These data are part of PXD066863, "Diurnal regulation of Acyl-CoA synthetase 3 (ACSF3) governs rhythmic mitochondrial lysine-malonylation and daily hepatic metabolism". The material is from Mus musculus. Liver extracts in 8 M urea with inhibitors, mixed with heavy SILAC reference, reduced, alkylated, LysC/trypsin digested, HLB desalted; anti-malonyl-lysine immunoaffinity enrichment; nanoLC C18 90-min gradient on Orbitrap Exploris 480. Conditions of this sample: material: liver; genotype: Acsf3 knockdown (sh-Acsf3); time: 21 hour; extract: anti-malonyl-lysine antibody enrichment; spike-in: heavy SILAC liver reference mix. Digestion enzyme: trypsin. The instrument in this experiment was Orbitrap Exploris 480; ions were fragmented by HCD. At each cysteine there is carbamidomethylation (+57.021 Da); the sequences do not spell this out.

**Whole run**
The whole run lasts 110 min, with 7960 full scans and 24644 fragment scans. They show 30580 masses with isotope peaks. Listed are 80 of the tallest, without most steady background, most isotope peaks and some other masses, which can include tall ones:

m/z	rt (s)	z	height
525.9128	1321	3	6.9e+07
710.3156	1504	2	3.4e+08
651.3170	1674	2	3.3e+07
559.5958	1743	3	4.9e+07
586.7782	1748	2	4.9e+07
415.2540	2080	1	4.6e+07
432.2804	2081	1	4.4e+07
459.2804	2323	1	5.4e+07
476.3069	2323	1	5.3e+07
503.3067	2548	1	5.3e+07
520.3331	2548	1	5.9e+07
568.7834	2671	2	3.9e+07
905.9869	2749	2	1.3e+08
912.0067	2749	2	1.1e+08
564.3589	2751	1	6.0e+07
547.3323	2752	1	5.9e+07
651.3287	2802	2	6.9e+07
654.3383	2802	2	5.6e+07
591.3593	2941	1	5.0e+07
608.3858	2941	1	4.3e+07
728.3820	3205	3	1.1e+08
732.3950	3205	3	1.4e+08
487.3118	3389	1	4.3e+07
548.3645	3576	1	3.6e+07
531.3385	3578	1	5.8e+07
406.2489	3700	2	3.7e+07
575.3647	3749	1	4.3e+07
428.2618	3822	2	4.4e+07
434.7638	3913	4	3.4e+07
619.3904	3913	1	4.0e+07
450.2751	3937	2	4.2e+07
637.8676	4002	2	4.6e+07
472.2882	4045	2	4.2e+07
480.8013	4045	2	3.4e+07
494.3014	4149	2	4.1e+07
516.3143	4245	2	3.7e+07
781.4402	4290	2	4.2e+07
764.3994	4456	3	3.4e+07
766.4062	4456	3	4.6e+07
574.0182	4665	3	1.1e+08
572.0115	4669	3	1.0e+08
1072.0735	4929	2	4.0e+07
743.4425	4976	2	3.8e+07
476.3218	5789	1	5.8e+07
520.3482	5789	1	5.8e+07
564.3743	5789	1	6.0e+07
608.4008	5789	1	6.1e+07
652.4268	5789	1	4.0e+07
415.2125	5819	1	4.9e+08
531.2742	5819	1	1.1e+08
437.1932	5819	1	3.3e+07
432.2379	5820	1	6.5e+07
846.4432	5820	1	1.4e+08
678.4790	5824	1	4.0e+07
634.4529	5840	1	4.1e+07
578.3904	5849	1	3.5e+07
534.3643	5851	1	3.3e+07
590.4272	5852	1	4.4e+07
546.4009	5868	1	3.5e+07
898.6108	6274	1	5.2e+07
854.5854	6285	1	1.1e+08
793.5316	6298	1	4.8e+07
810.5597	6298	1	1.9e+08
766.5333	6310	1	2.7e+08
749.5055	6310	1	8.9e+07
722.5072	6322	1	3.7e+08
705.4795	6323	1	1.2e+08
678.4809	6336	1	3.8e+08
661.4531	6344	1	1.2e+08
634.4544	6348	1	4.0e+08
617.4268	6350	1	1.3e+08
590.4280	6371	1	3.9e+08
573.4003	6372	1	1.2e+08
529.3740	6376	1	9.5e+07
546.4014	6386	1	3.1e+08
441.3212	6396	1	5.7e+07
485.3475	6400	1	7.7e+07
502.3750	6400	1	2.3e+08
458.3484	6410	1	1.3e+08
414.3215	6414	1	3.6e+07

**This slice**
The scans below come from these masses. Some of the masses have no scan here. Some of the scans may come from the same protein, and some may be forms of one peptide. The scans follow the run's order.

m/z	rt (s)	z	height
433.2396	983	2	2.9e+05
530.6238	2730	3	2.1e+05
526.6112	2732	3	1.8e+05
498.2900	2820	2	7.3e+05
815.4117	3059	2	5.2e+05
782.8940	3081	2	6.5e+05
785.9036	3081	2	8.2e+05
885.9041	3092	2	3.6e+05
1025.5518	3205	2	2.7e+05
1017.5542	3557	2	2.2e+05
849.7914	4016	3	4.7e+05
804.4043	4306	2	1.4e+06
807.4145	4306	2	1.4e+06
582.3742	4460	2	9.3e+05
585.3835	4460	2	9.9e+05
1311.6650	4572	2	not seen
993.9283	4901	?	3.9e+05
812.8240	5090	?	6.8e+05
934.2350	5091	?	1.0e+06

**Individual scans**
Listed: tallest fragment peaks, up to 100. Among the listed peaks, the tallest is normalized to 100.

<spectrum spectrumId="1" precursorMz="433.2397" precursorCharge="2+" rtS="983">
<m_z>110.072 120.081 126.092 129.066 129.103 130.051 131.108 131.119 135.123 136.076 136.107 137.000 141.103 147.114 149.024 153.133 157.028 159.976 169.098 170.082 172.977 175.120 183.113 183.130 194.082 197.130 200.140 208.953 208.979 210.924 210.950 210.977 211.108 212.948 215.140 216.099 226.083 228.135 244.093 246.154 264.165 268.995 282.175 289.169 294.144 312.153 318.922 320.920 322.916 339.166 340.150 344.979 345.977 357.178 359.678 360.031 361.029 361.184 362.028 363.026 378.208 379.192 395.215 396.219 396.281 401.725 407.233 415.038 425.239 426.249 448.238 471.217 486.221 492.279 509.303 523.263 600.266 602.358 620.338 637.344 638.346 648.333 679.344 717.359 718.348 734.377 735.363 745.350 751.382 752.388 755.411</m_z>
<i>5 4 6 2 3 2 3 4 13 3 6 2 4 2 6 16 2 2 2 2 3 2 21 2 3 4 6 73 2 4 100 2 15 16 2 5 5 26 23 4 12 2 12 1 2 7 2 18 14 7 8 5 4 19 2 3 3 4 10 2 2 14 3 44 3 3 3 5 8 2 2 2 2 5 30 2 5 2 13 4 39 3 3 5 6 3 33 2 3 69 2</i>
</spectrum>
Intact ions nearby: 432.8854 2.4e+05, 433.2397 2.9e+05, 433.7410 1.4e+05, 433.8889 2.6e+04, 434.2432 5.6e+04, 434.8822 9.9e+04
Shortlist:
* LNEINEK(+6): almost certain
Assignments: y6 (752.39), y3 (396.22), y5 (638.35), y6-17 (735.36), y4 (509.30), b2 (228.14), internal-NE (244.09), b3 (357.18), y1 (153.13), b2-17 (211.11), y3-17 (379.19), y1-18 (135.12), y5-18 (620.34), y2 (282.18), y2-18 (264.17), b3-17 (340.15), b3-18 (339.17), y1-17 (136.11), a2 (200.14), internal-NE-18 (226.08), internal-NE-28 (216.10), y4-17 (492.28), y6-18 (734.38), internal-NEIN (471.22), internal-EINE (486.22), y3-18 (378.21)

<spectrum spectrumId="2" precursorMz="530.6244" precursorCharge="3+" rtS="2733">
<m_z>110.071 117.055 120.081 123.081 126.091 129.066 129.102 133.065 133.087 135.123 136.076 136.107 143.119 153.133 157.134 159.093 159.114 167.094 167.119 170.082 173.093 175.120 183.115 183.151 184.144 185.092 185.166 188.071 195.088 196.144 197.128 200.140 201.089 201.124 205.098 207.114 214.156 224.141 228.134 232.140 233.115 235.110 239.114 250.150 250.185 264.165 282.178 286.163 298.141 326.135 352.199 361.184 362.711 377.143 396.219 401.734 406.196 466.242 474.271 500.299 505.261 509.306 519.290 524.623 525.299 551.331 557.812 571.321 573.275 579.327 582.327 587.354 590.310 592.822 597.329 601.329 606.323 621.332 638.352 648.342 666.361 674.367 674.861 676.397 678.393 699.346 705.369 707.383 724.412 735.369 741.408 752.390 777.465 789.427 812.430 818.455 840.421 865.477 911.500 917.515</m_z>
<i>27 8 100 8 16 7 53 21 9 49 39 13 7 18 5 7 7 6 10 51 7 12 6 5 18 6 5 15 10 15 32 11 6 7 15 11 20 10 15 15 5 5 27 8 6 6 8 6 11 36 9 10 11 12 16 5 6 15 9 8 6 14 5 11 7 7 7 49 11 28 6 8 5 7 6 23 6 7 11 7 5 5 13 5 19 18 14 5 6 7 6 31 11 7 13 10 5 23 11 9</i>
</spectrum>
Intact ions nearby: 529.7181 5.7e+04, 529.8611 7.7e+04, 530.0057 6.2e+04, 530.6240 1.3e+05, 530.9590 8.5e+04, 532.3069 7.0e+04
Relative to scan 1, the neutral mass is about 724.39 Da heavier. Recurring here: scan 1's y1, y2, y3, y4, y5 and y6.
Shortlist:
* QLFSDK(+6)LNEINEK(+6): almost certain
Assignments: immonium F (120.08), y1-18 (135.12), y6 (752.39), y7 (865.48), y10^2 (601.33), a2 (214.16), y1 (153.13), y3 (396.22), y4 (509.31), y1-17 (136.11), y11^2 (674.86), b5-18 (573.28), y5 (638.35), prec-18^3 (524.62), b2-18 (224.14), y2 (282.18), y8^2 (500.30), y9^2 (557.81), y6-17 (735.37), y10-17^2 (592.82), y2-18 (264.17), b6-18 (707.38)

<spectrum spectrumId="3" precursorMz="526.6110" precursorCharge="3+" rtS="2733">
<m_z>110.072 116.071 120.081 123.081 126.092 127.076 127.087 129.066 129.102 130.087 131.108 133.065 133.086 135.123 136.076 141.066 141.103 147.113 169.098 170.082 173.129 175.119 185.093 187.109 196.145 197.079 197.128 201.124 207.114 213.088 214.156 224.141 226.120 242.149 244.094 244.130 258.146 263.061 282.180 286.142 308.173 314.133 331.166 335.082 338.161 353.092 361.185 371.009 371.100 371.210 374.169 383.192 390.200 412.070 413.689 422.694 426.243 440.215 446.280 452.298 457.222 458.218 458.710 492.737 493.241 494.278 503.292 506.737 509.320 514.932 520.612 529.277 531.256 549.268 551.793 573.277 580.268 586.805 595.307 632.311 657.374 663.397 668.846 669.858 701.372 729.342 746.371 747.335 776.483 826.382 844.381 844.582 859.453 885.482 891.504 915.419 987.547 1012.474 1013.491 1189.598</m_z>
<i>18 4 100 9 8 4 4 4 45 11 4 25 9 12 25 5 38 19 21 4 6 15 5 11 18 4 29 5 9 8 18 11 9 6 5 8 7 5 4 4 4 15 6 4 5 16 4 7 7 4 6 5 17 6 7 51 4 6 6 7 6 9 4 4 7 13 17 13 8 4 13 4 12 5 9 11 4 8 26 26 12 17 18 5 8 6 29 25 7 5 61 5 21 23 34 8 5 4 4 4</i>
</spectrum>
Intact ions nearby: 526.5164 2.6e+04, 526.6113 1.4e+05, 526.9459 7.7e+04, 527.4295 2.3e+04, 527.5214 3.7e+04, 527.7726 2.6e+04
Compared with scan 2, the neutral mass is about 12.04 Da lighter. Shifted by that mass, divided by the ion's charge: scan 2's y8^2 to 494.28, y9^2 to 551.79, y10^2 to 595.31, y11^2 to 668.85.
Shortlist:
* QLFSDKLNEINEK: almost certain
Assignments: immonium F (120.08), y1-18 (129.10), y6 (746.37), y10^2 (595.31), y7 (859.45), y1 (147.11), y11^2 (668.85), a2 (214.16), y4 (503.29), y3 (390.20), y8^2 (494.28), prec-18^3 (520.61), b5-18 (573.28), y1-17 (130.09), b2-18 (224.14), y9^2 (551.79), y10-17^2 (586.81), b6-18 (701.37), y2-18 (258.15), y6-17 (729.34), b2 (242.15), y8 (987.55), b3-18 (371.21), y10 (1189.60), b9-18^2 (529.28)

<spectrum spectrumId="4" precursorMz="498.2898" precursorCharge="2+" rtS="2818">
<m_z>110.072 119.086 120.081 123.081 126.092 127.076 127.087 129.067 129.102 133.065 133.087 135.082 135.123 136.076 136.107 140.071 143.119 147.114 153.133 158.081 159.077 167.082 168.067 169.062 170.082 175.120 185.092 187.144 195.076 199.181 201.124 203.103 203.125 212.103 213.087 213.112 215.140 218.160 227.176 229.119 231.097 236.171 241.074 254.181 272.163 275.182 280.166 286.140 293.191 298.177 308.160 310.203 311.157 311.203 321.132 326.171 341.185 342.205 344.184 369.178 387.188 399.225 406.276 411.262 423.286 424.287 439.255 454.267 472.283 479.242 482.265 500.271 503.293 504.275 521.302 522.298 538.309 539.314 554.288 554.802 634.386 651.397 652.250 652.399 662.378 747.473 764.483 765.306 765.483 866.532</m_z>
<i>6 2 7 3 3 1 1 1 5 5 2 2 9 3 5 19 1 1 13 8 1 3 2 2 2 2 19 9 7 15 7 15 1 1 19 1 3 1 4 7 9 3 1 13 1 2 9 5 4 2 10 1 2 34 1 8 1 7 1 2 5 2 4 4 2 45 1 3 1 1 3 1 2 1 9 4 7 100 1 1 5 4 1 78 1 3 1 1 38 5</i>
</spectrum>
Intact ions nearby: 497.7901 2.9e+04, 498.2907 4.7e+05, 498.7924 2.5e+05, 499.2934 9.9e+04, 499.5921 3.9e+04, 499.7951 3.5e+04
Shortlist:
* ETLIDLGTK(+6): almost certain
Assignments: y5 (539.31), y6 (652.40), y4 (424.29), y7 (765.48), y3 (311.20), b2-18 (213.09), internal-LI-28 (199.18), a2 (203.10), y1 (153.13), y2 (254.18), y1-18 (135.12), internal-TL-28 (187.14), b2 (231.10), y5-18 (521.30), b3-18 (326.17), internal-LID (342.21), internal-ID-28 (201.12), internal-ID (229.12), y6-18 (634.39), y8 (866.53), internal-DLGT (387.19), y1-17 (136.11), internal-DLG (286.14), y4-18 (406.28), y3-18 (293.19), internal-LI (227.18), y2-18 (236.17), y7-18 (747.47), internal-TL (215.14), internal-IDLG (399.23), internal-LGT (272.16), b4-18 (439.26), b5-18 (554.29), internal-GT (159.08), b3 (344.18)

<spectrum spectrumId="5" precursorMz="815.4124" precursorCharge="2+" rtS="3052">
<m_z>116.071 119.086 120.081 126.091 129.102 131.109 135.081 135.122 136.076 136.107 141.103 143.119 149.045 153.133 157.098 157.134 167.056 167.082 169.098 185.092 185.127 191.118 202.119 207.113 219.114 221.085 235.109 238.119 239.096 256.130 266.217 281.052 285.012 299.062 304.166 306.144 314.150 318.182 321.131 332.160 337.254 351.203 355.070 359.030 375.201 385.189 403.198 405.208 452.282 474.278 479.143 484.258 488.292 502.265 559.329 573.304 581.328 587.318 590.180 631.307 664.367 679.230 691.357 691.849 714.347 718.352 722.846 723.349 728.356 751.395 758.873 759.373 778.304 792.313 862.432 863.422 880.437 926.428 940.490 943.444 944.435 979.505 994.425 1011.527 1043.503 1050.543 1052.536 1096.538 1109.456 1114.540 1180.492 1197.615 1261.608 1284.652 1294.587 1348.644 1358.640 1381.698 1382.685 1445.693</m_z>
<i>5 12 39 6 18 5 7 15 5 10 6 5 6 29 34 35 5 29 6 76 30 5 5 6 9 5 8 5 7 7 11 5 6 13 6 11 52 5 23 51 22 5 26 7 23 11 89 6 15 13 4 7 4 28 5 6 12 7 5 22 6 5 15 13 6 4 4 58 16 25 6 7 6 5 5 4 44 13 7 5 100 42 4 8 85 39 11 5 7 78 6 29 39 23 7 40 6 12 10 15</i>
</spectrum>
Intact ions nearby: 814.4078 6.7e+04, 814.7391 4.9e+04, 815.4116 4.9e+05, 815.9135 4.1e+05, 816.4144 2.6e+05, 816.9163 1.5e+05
Shortlist:
* IAPSFAVESM(ox)EDALK(+6): almost certain
Assignments: y8 (944.44), internal-APSF (403.20), y9 (1043.50), y10 (1114.54), y13^2 (723.35), internal-PSF-18 (314.15), internal-PSF (332.16), y8-64 (880.44), y9-64 (979.51), y12 (1348.64), y11 (1261.61), immonium F (120.08), y10-64 (1050.54), a2 (157.13), b2 (185.13), y1 (153.13), y11-64 (1197.62), internal-PSFAV (502.27), y7-64 (751.40), y11^2 (631.31), y3 (337.25), y6 (728.36), y1-18 (135.12), y4 (452.28), y13 (1445.69), y8-18 (926.43), y13-64 (1381.70), y5 (581.33), internal-SFA (306.14), y2 (266.22), y1-17 (136.11), b6 (587.32), internal-APS (256.13), y14^2 13C (759.37), y13-18^2 (714.35), y14^2 (758.87), internal-APS-18 (238.12), internal-FAV (318.18), b4-18 (351.20), y10-18 (1096.54), internal-SM(ox)ED (479.14)

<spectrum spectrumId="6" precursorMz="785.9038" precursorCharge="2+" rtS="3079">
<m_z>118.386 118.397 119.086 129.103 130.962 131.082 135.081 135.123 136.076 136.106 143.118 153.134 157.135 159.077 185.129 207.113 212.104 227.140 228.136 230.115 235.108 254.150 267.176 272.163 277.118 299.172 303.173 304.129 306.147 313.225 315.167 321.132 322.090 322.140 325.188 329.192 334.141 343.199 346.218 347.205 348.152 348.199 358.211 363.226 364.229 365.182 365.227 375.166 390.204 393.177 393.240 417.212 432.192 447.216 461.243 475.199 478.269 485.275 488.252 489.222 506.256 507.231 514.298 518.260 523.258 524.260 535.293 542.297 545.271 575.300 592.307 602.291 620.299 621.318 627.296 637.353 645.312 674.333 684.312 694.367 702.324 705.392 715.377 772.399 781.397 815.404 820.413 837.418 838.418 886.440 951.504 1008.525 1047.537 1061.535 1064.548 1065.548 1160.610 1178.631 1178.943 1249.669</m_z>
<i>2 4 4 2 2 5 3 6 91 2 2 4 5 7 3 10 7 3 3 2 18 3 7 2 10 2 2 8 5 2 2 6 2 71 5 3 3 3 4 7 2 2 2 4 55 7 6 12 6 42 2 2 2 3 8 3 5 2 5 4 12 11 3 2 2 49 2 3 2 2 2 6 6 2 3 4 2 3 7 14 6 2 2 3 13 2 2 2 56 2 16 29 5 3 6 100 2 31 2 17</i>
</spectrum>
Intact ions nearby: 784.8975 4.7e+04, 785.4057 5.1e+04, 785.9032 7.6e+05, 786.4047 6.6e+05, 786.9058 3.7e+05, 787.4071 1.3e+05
Shortlist:
* SAYALGGLGSGICPNK(+6): almost certain
Assignments: y11 (1065.55), immonium Y (136.08), b3 (322.14), y8 (838.42), y3 (364.23), y4 (524.26), b4 (393.18), y12 (1178.63), y10 (1008.53), internal-AY (235.11), y13 (1249.67), y9 (951.50), y6 (694.37), y7 (781.40), b4-18 (375.17), b5 (506.26), y4-17 (507.23), internal-AY-28 (207.11), b3-18 (304.13), y2 (267.18), internal-PN (212.10), a4 (365.18), b2 (159.08), y3-17 (347.21), b7-18 (602.29), b7 (620.30), y1-18 (135.12), b5-18 (488.25), internal-AYA (306.15), a5 (478.27), a2 (131.08), internal-AL-28 (157.14), y3-18 (346.22), y1 (153.13), internal-LGG (228.14), internal-AL (185.13), b9-18 (772.40), internal-GLGS (315.17), y12-18 (1160.61), b6-18 (545.27), internal-ALGG (299.17), y1-17 (136.11), b8-18 (715.38), y8-18 (820.41), a7 (592.31)

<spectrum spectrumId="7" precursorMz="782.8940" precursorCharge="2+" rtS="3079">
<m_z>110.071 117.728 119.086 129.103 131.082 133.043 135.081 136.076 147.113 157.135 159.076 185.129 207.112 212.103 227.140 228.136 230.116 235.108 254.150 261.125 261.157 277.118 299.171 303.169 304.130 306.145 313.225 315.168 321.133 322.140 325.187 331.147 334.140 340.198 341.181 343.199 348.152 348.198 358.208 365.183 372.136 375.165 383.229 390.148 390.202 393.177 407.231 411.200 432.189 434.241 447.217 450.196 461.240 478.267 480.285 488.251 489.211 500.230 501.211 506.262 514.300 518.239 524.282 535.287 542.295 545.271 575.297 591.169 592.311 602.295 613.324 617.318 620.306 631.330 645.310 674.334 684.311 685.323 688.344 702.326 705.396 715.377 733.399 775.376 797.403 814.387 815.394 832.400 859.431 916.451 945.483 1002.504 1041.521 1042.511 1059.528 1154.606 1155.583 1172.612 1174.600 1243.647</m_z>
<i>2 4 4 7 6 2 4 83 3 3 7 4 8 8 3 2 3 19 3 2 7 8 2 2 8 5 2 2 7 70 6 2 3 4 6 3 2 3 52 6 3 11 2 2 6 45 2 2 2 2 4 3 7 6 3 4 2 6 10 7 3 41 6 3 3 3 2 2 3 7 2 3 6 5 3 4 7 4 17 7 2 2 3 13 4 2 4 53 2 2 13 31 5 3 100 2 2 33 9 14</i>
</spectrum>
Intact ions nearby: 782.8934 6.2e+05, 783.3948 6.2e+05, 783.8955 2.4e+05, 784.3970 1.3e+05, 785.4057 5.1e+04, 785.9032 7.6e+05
Relative to scan 6, this peptide measures about 6.02 Da lighter. The peaks in common include scan 6's b2, b3, b4, b5 and b7. Shifted by that mass: scan 6's y1 to 147.11, y2 to 261.16, y3 to 358.21, y4 to 518.24, y6 to 688.34.
Shortlist:
* SAYALGGLGSGICPNK: almost certain
Assignments: y11 (1059.53), immonium Y (136.08), b3 (322.14), y8 (832.40), y3 (358.21), b4 (393.18), y4 (518.24), y12 (1172.61), y10 (1002.50), internal-AY (235.11), y6 (688.34), y13 (1243.65), y7 (775.38), y9 (945.48), b4-18 (375.17), y4-17 (501.21), internal-PN (212.10), internal-AY-28 (207.11), b3-18 (304.13), y1-18 (129.10), b2 (159.08), b7-18 (602.30), b5 (506.26), y2 (261.16), a2 (131.08), y3-17 (341.18), a5 (478.27), y4-18 (500.23), b7 (620.31), a4 (365.18), internal-AYA (306.15), y11-18 (1041.52), y5 (631.33), b5-18 (488.25), y3-18 (340.20), internal-AL (185.13), internal-AL-28 (157.14), y1 (147.11), a7 (592.31), b6-18 (545.27), internal-CPN (372.14), internal-ALGG (299.17), internal-LGG (228.14), internal-GLGS (315.17), y13-18^2 (613.32), y8-18 (814.39), y12-17 (1155.58), b8-18 (715.38), y12-18 (1154.61), immonium C(cam) (133.04), b10-18 (859.43), b11-18 (916.45)

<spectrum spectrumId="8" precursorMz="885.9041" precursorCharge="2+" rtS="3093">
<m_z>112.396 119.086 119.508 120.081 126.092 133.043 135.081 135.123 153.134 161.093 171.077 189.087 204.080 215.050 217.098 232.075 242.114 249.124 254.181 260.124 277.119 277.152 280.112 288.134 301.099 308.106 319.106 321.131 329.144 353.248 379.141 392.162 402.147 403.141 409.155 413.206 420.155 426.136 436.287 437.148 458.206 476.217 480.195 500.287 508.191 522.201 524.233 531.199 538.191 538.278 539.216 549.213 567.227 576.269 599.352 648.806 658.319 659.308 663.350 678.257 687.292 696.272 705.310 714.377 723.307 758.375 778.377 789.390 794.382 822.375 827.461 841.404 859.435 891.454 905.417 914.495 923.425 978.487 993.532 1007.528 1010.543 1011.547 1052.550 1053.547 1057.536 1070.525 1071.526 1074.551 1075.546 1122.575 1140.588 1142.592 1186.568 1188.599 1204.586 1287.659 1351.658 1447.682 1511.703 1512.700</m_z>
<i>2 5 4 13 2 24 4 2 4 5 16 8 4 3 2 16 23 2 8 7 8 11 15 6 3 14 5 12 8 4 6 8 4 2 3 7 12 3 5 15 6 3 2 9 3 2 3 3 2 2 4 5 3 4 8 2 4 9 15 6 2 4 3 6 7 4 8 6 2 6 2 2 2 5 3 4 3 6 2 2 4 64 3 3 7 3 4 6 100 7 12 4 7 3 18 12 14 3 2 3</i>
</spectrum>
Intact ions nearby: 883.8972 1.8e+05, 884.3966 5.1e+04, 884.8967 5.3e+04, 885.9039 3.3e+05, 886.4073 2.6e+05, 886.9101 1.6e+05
Shortlist:
* TSACFEPSLDYM(ox)VTK(+6): almost certain
Assignments: y9 (1075.55), y9-64 (1011.55), immonium C(cam) (133.04), b3-18 (242.11), y10 (1204.59), internal-AC (232.08), b2-18 (171.08), internal-CF-28 (280.11), y5 (663.35), internal-CFE (437.15), y11 (1351.66), internal-CF (308.11), immonium F (120.08), y11-64 (1287.66), y10-64 (1140.59), b4 (420.16), y4 (500.29), y5-64 (599.35), y6 (778.38), internal-FE (277.12), a4 (392.16), b2 (189.09), y2 (254.18), y10-18 (1186.57), b3 (260.12), internal-PSLD (413.21), y9-18 (1057.54), internal-PSLDYM(ox) (723.31), y6-64 (714.38), b6-18 (678.26), internal-ACF (379.14), y8 (978.49), internal-SAC (319.11), a2 (161.09), y7 (891.45), b5-18 (549.21), y4-64 (436.29), internal-AC-28 (204.08), internal-LDYM(ox) (539.22), y3 (353.25), internal-PSLDY (576.27), y1 (153.13), b4-18 (402.15), b6 (696.27), y8-64 (914.50), b5 (567.23), internal-SAC-18 (301.10), y12 13C (1512.70), internal-DYM(ox) (426.14), y12-64 (1447.68), internal-ACFE (508.19), y9^2 (538.28), y7-64 (827.46), y12 (1511.70), y1-18 (135.12), internal-FE-28 (249.12)

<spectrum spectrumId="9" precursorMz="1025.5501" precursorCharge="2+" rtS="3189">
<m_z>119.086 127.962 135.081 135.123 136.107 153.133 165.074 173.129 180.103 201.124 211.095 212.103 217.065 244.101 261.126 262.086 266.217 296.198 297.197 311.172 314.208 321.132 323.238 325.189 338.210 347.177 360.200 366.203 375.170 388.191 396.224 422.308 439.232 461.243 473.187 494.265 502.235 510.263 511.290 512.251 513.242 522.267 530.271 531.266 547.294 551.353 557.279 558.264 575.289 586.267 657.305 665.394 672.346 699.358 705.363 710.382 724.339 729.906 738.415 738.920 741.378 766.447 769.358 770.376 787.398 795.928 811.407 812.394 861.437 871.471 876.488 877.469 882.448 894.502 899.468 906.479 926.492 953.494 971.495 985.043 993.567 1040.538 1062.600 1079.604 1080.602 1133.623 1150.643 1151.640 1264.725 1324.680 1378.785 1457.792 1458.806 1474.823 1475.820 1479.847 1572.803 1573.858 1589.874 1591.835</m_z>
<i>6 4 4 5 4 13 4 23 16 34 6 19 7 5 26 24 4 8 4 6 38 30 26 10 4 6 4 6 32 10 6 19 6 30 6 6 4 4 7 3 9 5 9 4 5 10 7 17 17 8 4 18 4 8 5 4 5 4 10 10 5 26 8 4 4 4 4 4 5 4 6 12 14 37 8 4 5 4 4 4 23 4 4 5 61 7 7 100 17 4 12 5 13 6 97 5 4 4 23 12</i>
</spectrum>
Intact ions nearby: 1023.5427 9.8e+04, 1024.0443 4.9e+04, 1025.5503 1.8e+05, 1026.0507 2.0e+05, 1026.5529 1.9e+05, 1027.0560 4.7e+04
Shortlist:
* TVLM(ox)NPNIASVQTNEVGLK(+6): almost certain
Assignments: y11 (1151.64), y14 (1475.82), y10 (1080.60), b3 (314.21), y8 (894.50), b2 (201.12), internal-LM(ox)N (375.17), b4 (461.24), y7 (766.45), y3 (323.24), internal-LM(ox) (261.13), internal-M(ox)N (262.09), y9 (993.57), y15 (1589.87), a2 (173.13), y4 (422.31), internal-NP (212.10), y6 (665.39), y12 (1264.73), b5-17 (558.26), b5 (575.29), b8-17 (882.45), y14-17 (1458.81), y1 (153.13), y8-17 (877.47), y13 (1378.79), y14^2 13C (738.92), y5 (551.35), internal-PNI (325.19), y14^2 (738.42), b8 (899.47), b3-18 (296.20), b7-17 (769.36), y11-18 (1133.62), b5-64 (511.29), b5-18 (557.28), internal-PNIA (396.22), y8-18 (876.49), internal-NPNI (439.23), y1-18 (135.12), a5 (547.29), y14-18 (1457.79), y1-17 (136.11), a8 (871.47), b6 (672.35), y10-18 (1062.60), y2 (266.22), y14-17^2 (729.91)

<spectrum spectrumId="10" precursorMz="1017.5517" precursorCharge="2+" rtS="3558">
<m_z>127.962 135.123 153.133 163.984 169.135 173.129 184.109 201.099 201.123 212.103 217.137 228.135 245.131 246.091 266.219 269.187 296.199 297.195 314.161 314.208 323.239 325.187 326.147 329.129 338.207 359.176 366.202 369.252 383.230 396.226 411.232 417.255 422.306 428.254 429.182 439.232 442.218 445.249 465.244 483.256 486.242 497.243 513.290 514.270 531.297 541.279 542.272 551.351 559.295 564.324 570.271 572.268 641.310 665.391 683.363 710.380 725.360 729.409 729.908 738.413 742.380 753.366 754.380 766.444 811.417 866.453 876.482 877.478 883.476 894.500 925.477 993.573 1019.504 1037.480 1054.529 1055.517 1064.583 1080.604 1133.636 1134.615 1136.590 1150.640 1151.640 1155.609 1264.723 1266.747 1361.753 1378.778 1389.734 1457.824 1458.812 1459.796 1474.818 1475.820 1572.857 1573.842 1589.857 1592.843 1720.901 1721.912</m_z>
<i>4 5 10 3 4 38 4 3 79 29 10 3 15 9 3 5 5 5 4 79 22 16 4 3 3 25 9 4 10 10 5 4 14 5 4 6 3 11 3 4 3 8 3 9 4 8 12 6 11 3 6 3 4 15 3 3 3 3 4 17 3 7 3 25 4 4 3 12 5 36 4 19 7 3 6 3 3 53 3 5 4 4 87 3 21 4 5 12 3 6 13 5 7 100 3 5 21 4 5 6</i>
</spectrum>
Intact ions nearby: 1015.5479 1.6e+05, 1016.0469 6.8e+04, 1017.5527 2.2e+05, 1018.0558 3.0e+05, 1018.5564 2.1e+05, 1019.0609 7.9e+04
Relative to scan 9, the neutral mass is about 16.00 Da lighter. Recurring here: that scan's y9, y10, y11, y12, y13, y14, y14^2 and y15. Shifted by that mass: that scan's b4 to 445.25, b5 to 559.30, b8 to 883.48.
Shortlist:
* TVLMNPNIASVQTNEVGLK(+6): almost certain
Assignments: y14 (1475.82), y11 (1151.64), b2 (201.12), b3 (314.21), y10 (1080.60), a2 (173.13), y8 (894.50), internal-NP (212.10), internal-LMN (359.18), y7 (766.44), y3 (323.24), y12 (1264.72), y15 (1589.86), y9 (993.57), y14^2 (738.41), internal-PNI (325.19), y6 (665.39), internal-LM (245.13), y4 (422.31), b5-17 (542.27), y13 (1378.78), y8-17 (877.48), b5 (559.30), b4 (445.25), internal-LM-28 (217.14), internal-PNIA (396.23), y1 (153.13), internal-MN (246.09), b5-18 (541.28), b7-17 (753.37), y5 (551.35), internal-NPNI (439.23), y16 13C (1721.91), y14-18 (1457.82), b8 (883.48), b3-18 (296.20), y1-18 (135.12), y11-17 (1134.62), y13-17 (1361.75), y16 (1720.90), a5 (531.30), internal-NPN (326.15), y14-17^2 (729.91), internal-PNIAS (483.26), internal-NP-28 (184.11), a4 (417.26), b8-17 (866.45), internal-NI (228.14), y8-18 (876.48), y11-18 (1133.64), y2 (266.22), y14-18^2 (729.41)

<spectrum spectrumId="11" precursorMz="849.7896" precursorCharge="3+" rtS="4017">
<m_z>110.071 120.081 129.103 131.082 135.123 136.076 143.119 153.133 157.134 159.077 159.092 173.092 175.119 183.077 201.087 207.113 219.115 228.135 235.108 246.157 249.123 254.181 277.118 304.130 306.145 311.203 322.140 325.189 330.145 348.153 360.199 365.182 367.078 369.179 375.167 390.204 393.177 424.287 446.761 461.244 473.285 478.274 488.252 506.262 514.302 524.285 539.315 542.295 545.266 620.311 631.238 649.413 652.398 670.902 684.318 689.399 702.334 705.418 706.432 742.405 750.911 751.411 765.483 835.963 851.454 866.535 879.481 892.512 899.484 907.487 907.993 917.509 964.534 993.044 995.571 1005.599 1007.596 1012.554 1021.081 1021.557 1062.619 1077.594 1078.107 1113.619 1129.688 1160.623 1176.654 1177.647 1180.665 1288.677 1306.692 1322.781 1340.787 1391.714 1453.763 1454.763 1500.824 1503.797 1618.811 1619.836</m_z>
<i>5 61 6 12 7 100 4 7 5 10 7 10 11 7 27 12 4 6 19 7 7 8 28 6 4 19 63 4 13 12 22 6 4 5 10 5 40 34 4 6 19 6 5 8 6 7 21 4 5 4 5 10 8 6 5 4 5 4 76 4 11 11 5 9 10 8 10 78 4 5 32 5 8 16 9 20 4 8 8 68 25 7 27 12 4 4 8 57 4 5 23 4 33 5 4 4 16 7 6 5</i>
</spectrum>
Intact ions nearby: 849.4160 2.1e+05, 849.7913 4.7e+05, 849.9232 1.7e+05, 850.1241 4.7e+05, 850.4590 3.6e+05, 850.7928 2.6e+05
Against scan 6, the neutral mass is about 976.55 Da heavier. Shared peaks include that scan's b2, b3, b4, b5, b7 and y1. Shifted by that mass: that scan's y3 to 1340.79 (y12 here), y4 to 1500.82 (y13 here).
Shortlist:
* SAYALGGLGSGICPNK(+6)ETLIDLGTK(+6): almost certain
Assignments: immonium Y (136.08), y20^2 (1021.56), b3 (322.14), b4 (393.18), y4 (424.29), y12 (1340.79), y17^2 (907.99), y21^2 (1078.11), y5 (539.32), y3 (311.20), internal-AY (235.11), y19^2 (993.04), y13 (1500.82), y22^2 (1113.62), a2 (131.08), internal-AY-28 (207.11), y13^2 13C (751.41), y13^2 (750.91), b4-18 (375.17), b2 (159.08), y16^2 (879.48), y9 (995.57), y15^2 (835.96), y20-18^2 (1012.55), y18^2 (964.53), y8 (866.54), b5 (506.26), y2 (254.18), y6 (652.40), y1-18 (135.12), y1 (153.13), y12^2 (670.90), b3-18 (304.13), a4 (365.18), internal-LGG (228.14), y7 (765.48), b5-18 (488.25), internal-AYA (306.15), y13-17^2 (742.41), internal-PNK(+6)ETL (689.40), y17-17^2 (899.48), b7 (620.31), y10 (1129.69), y12-18 (1322.78)

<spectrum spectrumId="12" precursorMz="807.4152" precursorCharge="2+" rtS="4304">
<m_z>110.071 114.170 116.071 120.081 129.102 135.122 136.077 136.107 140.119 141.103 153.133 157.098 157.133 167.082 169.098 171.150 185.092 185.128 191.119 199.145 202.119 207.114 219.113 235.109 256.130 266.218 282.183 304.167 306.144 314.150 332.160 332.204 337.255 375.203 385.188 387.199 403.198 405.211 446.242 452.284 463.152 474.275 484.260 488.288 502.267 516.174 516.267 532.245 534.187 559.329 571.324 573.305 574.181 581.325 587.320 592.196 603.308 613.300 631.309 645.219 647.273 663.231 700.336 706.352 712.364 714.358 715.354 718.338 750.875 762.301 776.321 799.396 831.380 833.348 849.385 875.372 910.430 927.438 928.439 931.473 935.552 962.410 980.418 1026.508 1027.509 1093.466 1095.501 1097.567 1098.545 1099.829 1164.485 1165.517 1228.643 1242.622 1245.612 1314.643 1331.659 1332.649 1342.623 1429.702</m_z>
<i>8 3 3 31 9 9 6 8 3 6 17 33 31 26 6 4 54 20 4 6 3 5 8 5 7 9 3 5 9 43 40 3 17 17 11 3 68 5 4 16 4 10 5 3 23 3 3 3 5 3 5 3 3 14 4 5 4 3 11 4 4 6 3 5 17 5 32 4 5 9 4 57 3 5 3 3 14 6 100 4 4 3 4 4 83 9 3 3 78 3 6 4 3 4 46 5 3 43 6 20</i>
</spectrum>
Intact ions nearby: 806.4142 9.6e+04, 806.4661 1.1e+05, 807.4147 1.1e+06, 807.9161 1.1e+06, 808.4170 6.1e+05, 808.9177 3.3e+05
Relative to scan 5, the neutral mass is about 15.99 Da lighter. Shared peaks include scan 5's b2, b6, y1, y2, y3, y4 and y5. Moved by the same mass: that scan's y6 to 712.36, y8 to 928.44, y9 to 1027.51, y10 to 1098.55, y11 to 1245.61.
Shortlist:
* IAPSFAVESMEDALK(+6): almost certain
Assignments: y8 (928.44), y9 (1027.51), y10 (1098.55), internal-APSF (403.20), y7 (799.40), internal-PS (185.09), y11 (1245.61), internal-PSF-18 (314.15), y12 (1332.65), internal-PSF (332.16), internal-PS-28 (157.10), y13^2 (715.35), a2 (157.13), immonium F (120.08), internal-PS-18 (167.08), internal-PSFAV (502.27), b2 (185.13), y13 (1429.70), y6 (712.36), y3 (337.26), y1 (153.13), y4 (452.28), y8-18 (910.43), y5 (581.33), internal-PSFAVE (631.31), y2 (266.22), y1-18 (135.12), internal-SFA (306.14), internal-FA (219.11), y1-17 (136.11), internal-APS (256.13), internal-AP-28 (141.10), internal-AP (169.10), internal-SF (235.11), y13-18^2 (706.35), y14^2 (750.88), internal-SF-28 (207.11), y12-18 (1314.64), internal-FA-28 (191.12), b6 (587.32), internal-SMED (463.15), b3 (282.18), a6 (559.33)

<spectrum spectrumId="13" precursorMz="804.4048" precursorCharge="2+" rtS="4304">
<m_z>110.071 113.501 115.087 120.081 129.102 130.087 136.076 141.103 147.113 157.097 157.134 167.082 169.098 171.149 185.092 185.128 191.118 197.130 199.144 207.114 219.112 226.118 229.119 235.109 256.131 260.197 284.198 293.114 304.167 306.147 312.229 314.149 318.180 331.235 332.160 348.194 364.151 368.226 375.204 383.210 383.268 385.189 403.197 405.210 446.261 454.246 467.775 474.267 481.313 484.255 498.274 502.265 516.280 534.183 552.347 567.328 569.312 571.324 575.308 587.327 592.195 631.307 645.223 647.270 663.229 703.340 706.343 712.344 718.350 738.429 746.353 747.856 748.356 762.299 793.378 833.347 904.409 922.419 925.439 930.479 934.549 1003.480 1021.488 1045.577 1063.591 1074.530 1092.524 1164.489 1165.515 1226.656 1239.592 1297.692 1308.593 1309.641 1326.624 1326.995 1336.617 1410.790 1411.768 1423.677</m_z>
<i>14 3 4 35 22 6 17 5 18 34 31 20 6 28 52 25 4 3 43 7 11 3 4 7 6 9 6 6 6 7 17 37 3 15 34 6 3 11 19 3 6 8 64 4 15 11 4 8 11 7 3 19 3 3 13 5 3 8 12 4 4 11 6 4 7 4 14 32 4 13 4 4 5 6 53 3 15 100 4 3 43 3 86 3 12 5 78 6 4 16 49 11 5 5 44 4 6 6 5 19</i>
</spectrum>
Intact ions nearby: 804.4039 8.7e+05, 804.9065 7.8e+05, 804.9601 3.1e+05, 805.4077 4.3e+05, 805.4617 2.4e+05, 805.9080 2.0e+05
Against scan 12, this peptide measures about 6.02 Da lighter. Shared peaks include that scan's b2. Shifted by that mass: scan 12's y1 to 147.11, y2 to 260.20, y3 to 331.24, y4 to 446.26, y5 to 575.31.
Shortlist:
* IAPSFAVESMEDALK: almost certain
Assignments: y8 (922.42), y9 (1021.49), y10 (1092.52), internal-APSF (403.20), y7 (793.38), internal-PS (185.09), y11 (1239.59), y12 (1326.62), internal-PSF-18 (314.15), immonium F (120.08), internal-PSF (332.16), internal-PS-28 (157.10), y13^2 (712.34), a2 (157.13), b2 (185.13), y1-18 (129.10), internal-PS-18 (167.08), y13 (1423.68), internal-PSFAV (502.27), y1 (147.11), y3 (331.24), y8-18 (904.41), y4 (446.26), y6 (706.34), y5 (575.31), internal-FA (219.11), internal-PSFAVE (631.31), y2 (260.20), internal-SF (235.11), internal-SFA (306.15), internal-SF-28 (207.11), internal-APS (256.13), internal-AP (169.10), y1-17 (130.09), y14^2 13C (748.36), internal-AP-28 (141.10), internal-VE (229.12), y13-18^2 (703.34), internal-SFAV (405.21), internal-FA-28 (191.12), y14^2 (747.86), b5 (516.28), internal-FAV (318.18), y9-18 (1003.48), b5-18 (498.27), b6-18 (569.31)

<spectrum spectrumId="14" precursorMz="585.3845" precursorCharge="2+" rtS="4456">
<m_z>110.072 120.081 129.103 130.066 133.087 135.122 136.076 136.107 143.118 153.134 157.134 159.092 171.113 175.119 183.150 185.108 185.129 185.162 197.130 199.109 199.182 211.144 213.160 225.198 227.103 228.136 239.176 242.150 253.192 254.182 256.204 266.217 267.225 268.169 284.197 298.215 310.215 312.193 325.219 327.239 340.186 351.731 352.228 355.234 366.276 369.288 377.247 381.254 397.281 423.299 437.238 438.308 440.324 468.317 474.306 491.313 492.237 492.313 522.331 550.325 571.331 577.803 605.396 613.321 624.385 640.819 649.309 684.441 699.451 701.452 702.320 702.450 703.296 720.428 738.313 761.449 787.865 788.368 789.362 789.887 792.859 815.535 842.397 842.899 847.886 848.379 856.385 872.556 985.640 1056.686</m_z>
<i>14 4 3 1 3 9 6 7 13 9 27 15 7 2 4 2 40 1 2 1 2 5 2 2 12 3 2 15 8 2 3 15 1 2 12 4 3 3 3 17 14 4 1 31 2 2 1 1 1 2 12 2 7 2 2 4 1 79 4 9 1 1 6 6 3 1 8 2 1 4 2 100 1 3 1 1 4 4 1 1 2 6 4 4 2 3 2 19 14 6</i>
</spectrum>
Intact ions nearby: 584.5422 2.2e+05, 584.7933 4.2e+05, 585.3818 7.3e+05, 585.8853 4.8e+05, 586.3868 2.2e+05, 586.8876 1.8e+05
Shortlist:
* IALGIPLPEIK(+6): almost certain
Assignments: y6 (702.45), y4 (492.31), b2 (185.13), b4 (355.23), a2 (157.13), y8 (872.56), a4 (327.24), internal-ALG (242.15), y2 (266.22), internal-LPE (340.19), y9 (985.64), internal-LG-28 (143.12), internal-PLPE (437.24), internal-PE (227.10), internal-LGI (284.20), internal-PLPEI (550.33), y1-18 (135.12), y1 (153.13), a5 (440.32), internal-LG (171.11), y1-17 (136.11), y10 (1056.69), y5 (605.40), y7 (815.54), internal-IP (211.14), y6^2 (351.73), internal-IP-28 (183.15), b3 (298.22), y4-18 (474.31), b5 (468.32), y6-18 (684.44), internal-PE-28 (199.11), y3-18 (377.25)

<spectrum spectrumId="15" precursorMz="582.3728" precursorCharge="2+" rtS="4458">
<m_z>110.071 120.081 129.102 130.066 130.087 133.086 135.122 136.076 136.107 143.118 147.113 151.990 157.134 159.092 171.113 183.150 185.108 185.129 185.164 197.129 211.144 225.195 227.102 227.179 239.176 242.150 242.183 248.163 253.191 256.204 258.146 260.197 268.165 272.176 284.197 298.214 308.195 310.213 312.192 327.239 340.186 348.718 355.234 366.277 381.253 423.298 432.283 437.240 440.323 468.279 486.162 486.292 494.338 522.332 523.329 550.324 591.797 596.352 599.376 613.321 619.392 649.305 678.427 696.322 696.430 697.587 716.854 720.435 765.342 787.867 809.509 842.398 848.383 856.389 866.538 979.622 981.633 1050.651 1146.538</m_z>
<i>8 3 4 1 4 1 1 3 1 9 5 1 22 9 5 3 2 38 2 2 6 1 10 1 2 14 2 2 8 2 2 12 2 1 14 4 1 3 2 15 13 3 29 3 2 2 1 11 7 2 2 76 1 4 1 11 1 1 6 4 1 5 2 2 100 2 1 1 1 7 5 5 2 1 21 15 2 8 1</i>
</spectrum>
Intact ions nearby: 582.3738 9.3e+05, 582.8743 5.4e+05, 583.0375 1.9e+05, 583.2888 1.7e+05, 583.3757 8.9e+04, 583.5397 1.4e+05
Against scan 14, this peptide measures about 6.02 Da lighter. Shared peaks include scan 14's b2, b3 and b4. Moved by the same mass: scan 14's y1 to 147.11, y2 to 260.20, y4 to 486.29, y5 to 599.38, y6 to 696.43.
Shortlist:
* IALGIPLPEIK: almost certain
Assignments: y6 (696.43), y4 (486.29), b2 (185.13), b4 (355.23), a2 (157.13), y8 (866.54), a4 (327.24), y9 (979.62), internal-ALG (242.15), internal-LGI (284.20), internal-LPE (340.19), y2 (260.20), internal-PLPE (437.24), internal-PLPEI (550.32), internal-PE (227.10), internal-LG-28 (143.12), y10 (1050.65), y5 (599.38), internal-IP (211.14), y7 (809.51), y1 (147.11), internal-LG (171.11), y1-18 (129.10), y1-17 (130.09), b3 (298.21), internal-IP-28 (183.15), y6^2 (348.72), internal-LGIP (381.25), internal-GIP (268.17), y4-18 (468.28), internal-PLP (308.20)

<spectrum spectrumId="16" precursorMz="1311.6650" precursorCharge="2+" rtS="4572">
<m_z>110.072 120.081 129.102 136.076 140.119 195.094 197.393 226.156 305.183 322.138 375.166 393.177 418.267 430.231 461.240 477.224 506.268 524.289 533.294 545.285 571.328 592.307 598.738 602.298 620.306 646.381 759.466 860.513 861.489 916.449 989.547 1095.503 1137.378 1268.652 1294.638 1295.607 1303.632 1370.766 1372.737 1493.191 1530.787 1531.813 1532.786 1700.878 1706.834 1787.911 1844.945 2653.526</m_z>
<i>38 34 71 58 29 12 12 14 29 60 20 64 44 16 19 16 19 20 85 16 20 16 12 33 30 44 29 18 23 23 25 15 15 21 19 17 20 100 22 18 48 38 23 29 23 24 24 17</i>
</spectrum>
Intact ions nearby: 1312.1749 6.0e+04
Shortlist:
* SAYALGGLGSGICPNK(mal)ETLIDLGTK selected as M+1: highly likely
Assignments: y5 (533.29), y1-18 (129.10), b4 (393.18), b3 (322.14), immonium Y (136.08), y6 (646.38), y4 (418.27), b7-18 (602.30), b7 (620.31), y7 (759.47), y3 (305.18), y9 (989.55), y16^2 (916.45), b4-18 (375.17), b5 (506.27), y8 (860.51), a7 (592.31)

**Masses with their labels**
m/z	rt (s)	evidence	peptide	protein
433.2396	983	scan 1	LNEINEK(+6)	Cps1
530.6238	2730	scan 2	QLFSDK(+6)LNEINEK(+6)	Cps1
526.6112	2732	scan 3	QLFSDKLNEINEK	Cps1
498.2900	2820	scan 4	ETLIDLGTK(+6)	Cps1
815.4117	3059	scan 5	IAPSFAVESM(ox)EDALK(+6)	Cps1
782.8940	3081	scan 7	SAYALGGLGSGICPNK	Cps1
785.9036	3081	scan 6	SAYALGGLGSGICPNK(+6)	Cps1
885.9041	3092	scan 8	TSACFEPSLDYM(ox)VTK(+6)	Cps1
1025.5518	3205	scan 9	TVLM(ox)NPNIASVQTNEVGLK(+6)	Cps1
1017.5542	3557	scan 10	TVLMNPNIASVQTNEVGLK(+6)	Cps1
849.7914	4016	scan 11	SAYALGGLGSGICPNK(+6)ETLIDLGTK(+6)	Cps1
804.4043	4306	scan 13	IAPSFAVESMEDALK	Cps1
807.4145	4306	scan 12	IAPSFAVESMEDALK(+6)	Cps1
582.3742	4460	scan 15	IALGIPLPEIK	Cps1
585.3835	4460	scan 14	IALGIPLPEIK(+6)	Cps1
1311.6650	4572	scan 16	SAYALGGLGSGICPNK(mal)ETLIDLGTK selected as M+1	Cps1
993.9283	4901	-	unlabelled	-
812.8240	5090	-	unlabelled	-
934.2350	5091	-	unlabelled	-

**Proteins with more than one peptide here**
- Scans 1, 2, 3, 4, 5, 6, 7, 8, 9, 10, 11, 12, 13, 14, 15 and 16: 9 peptides of Carbamoyl-phosphate synthase [ammonia], mitochondrial (Cps1, Q8C196). These scans cover residues 459-477, 548-575, 588-612, 741-751 and 758-772 of its 1500 residues.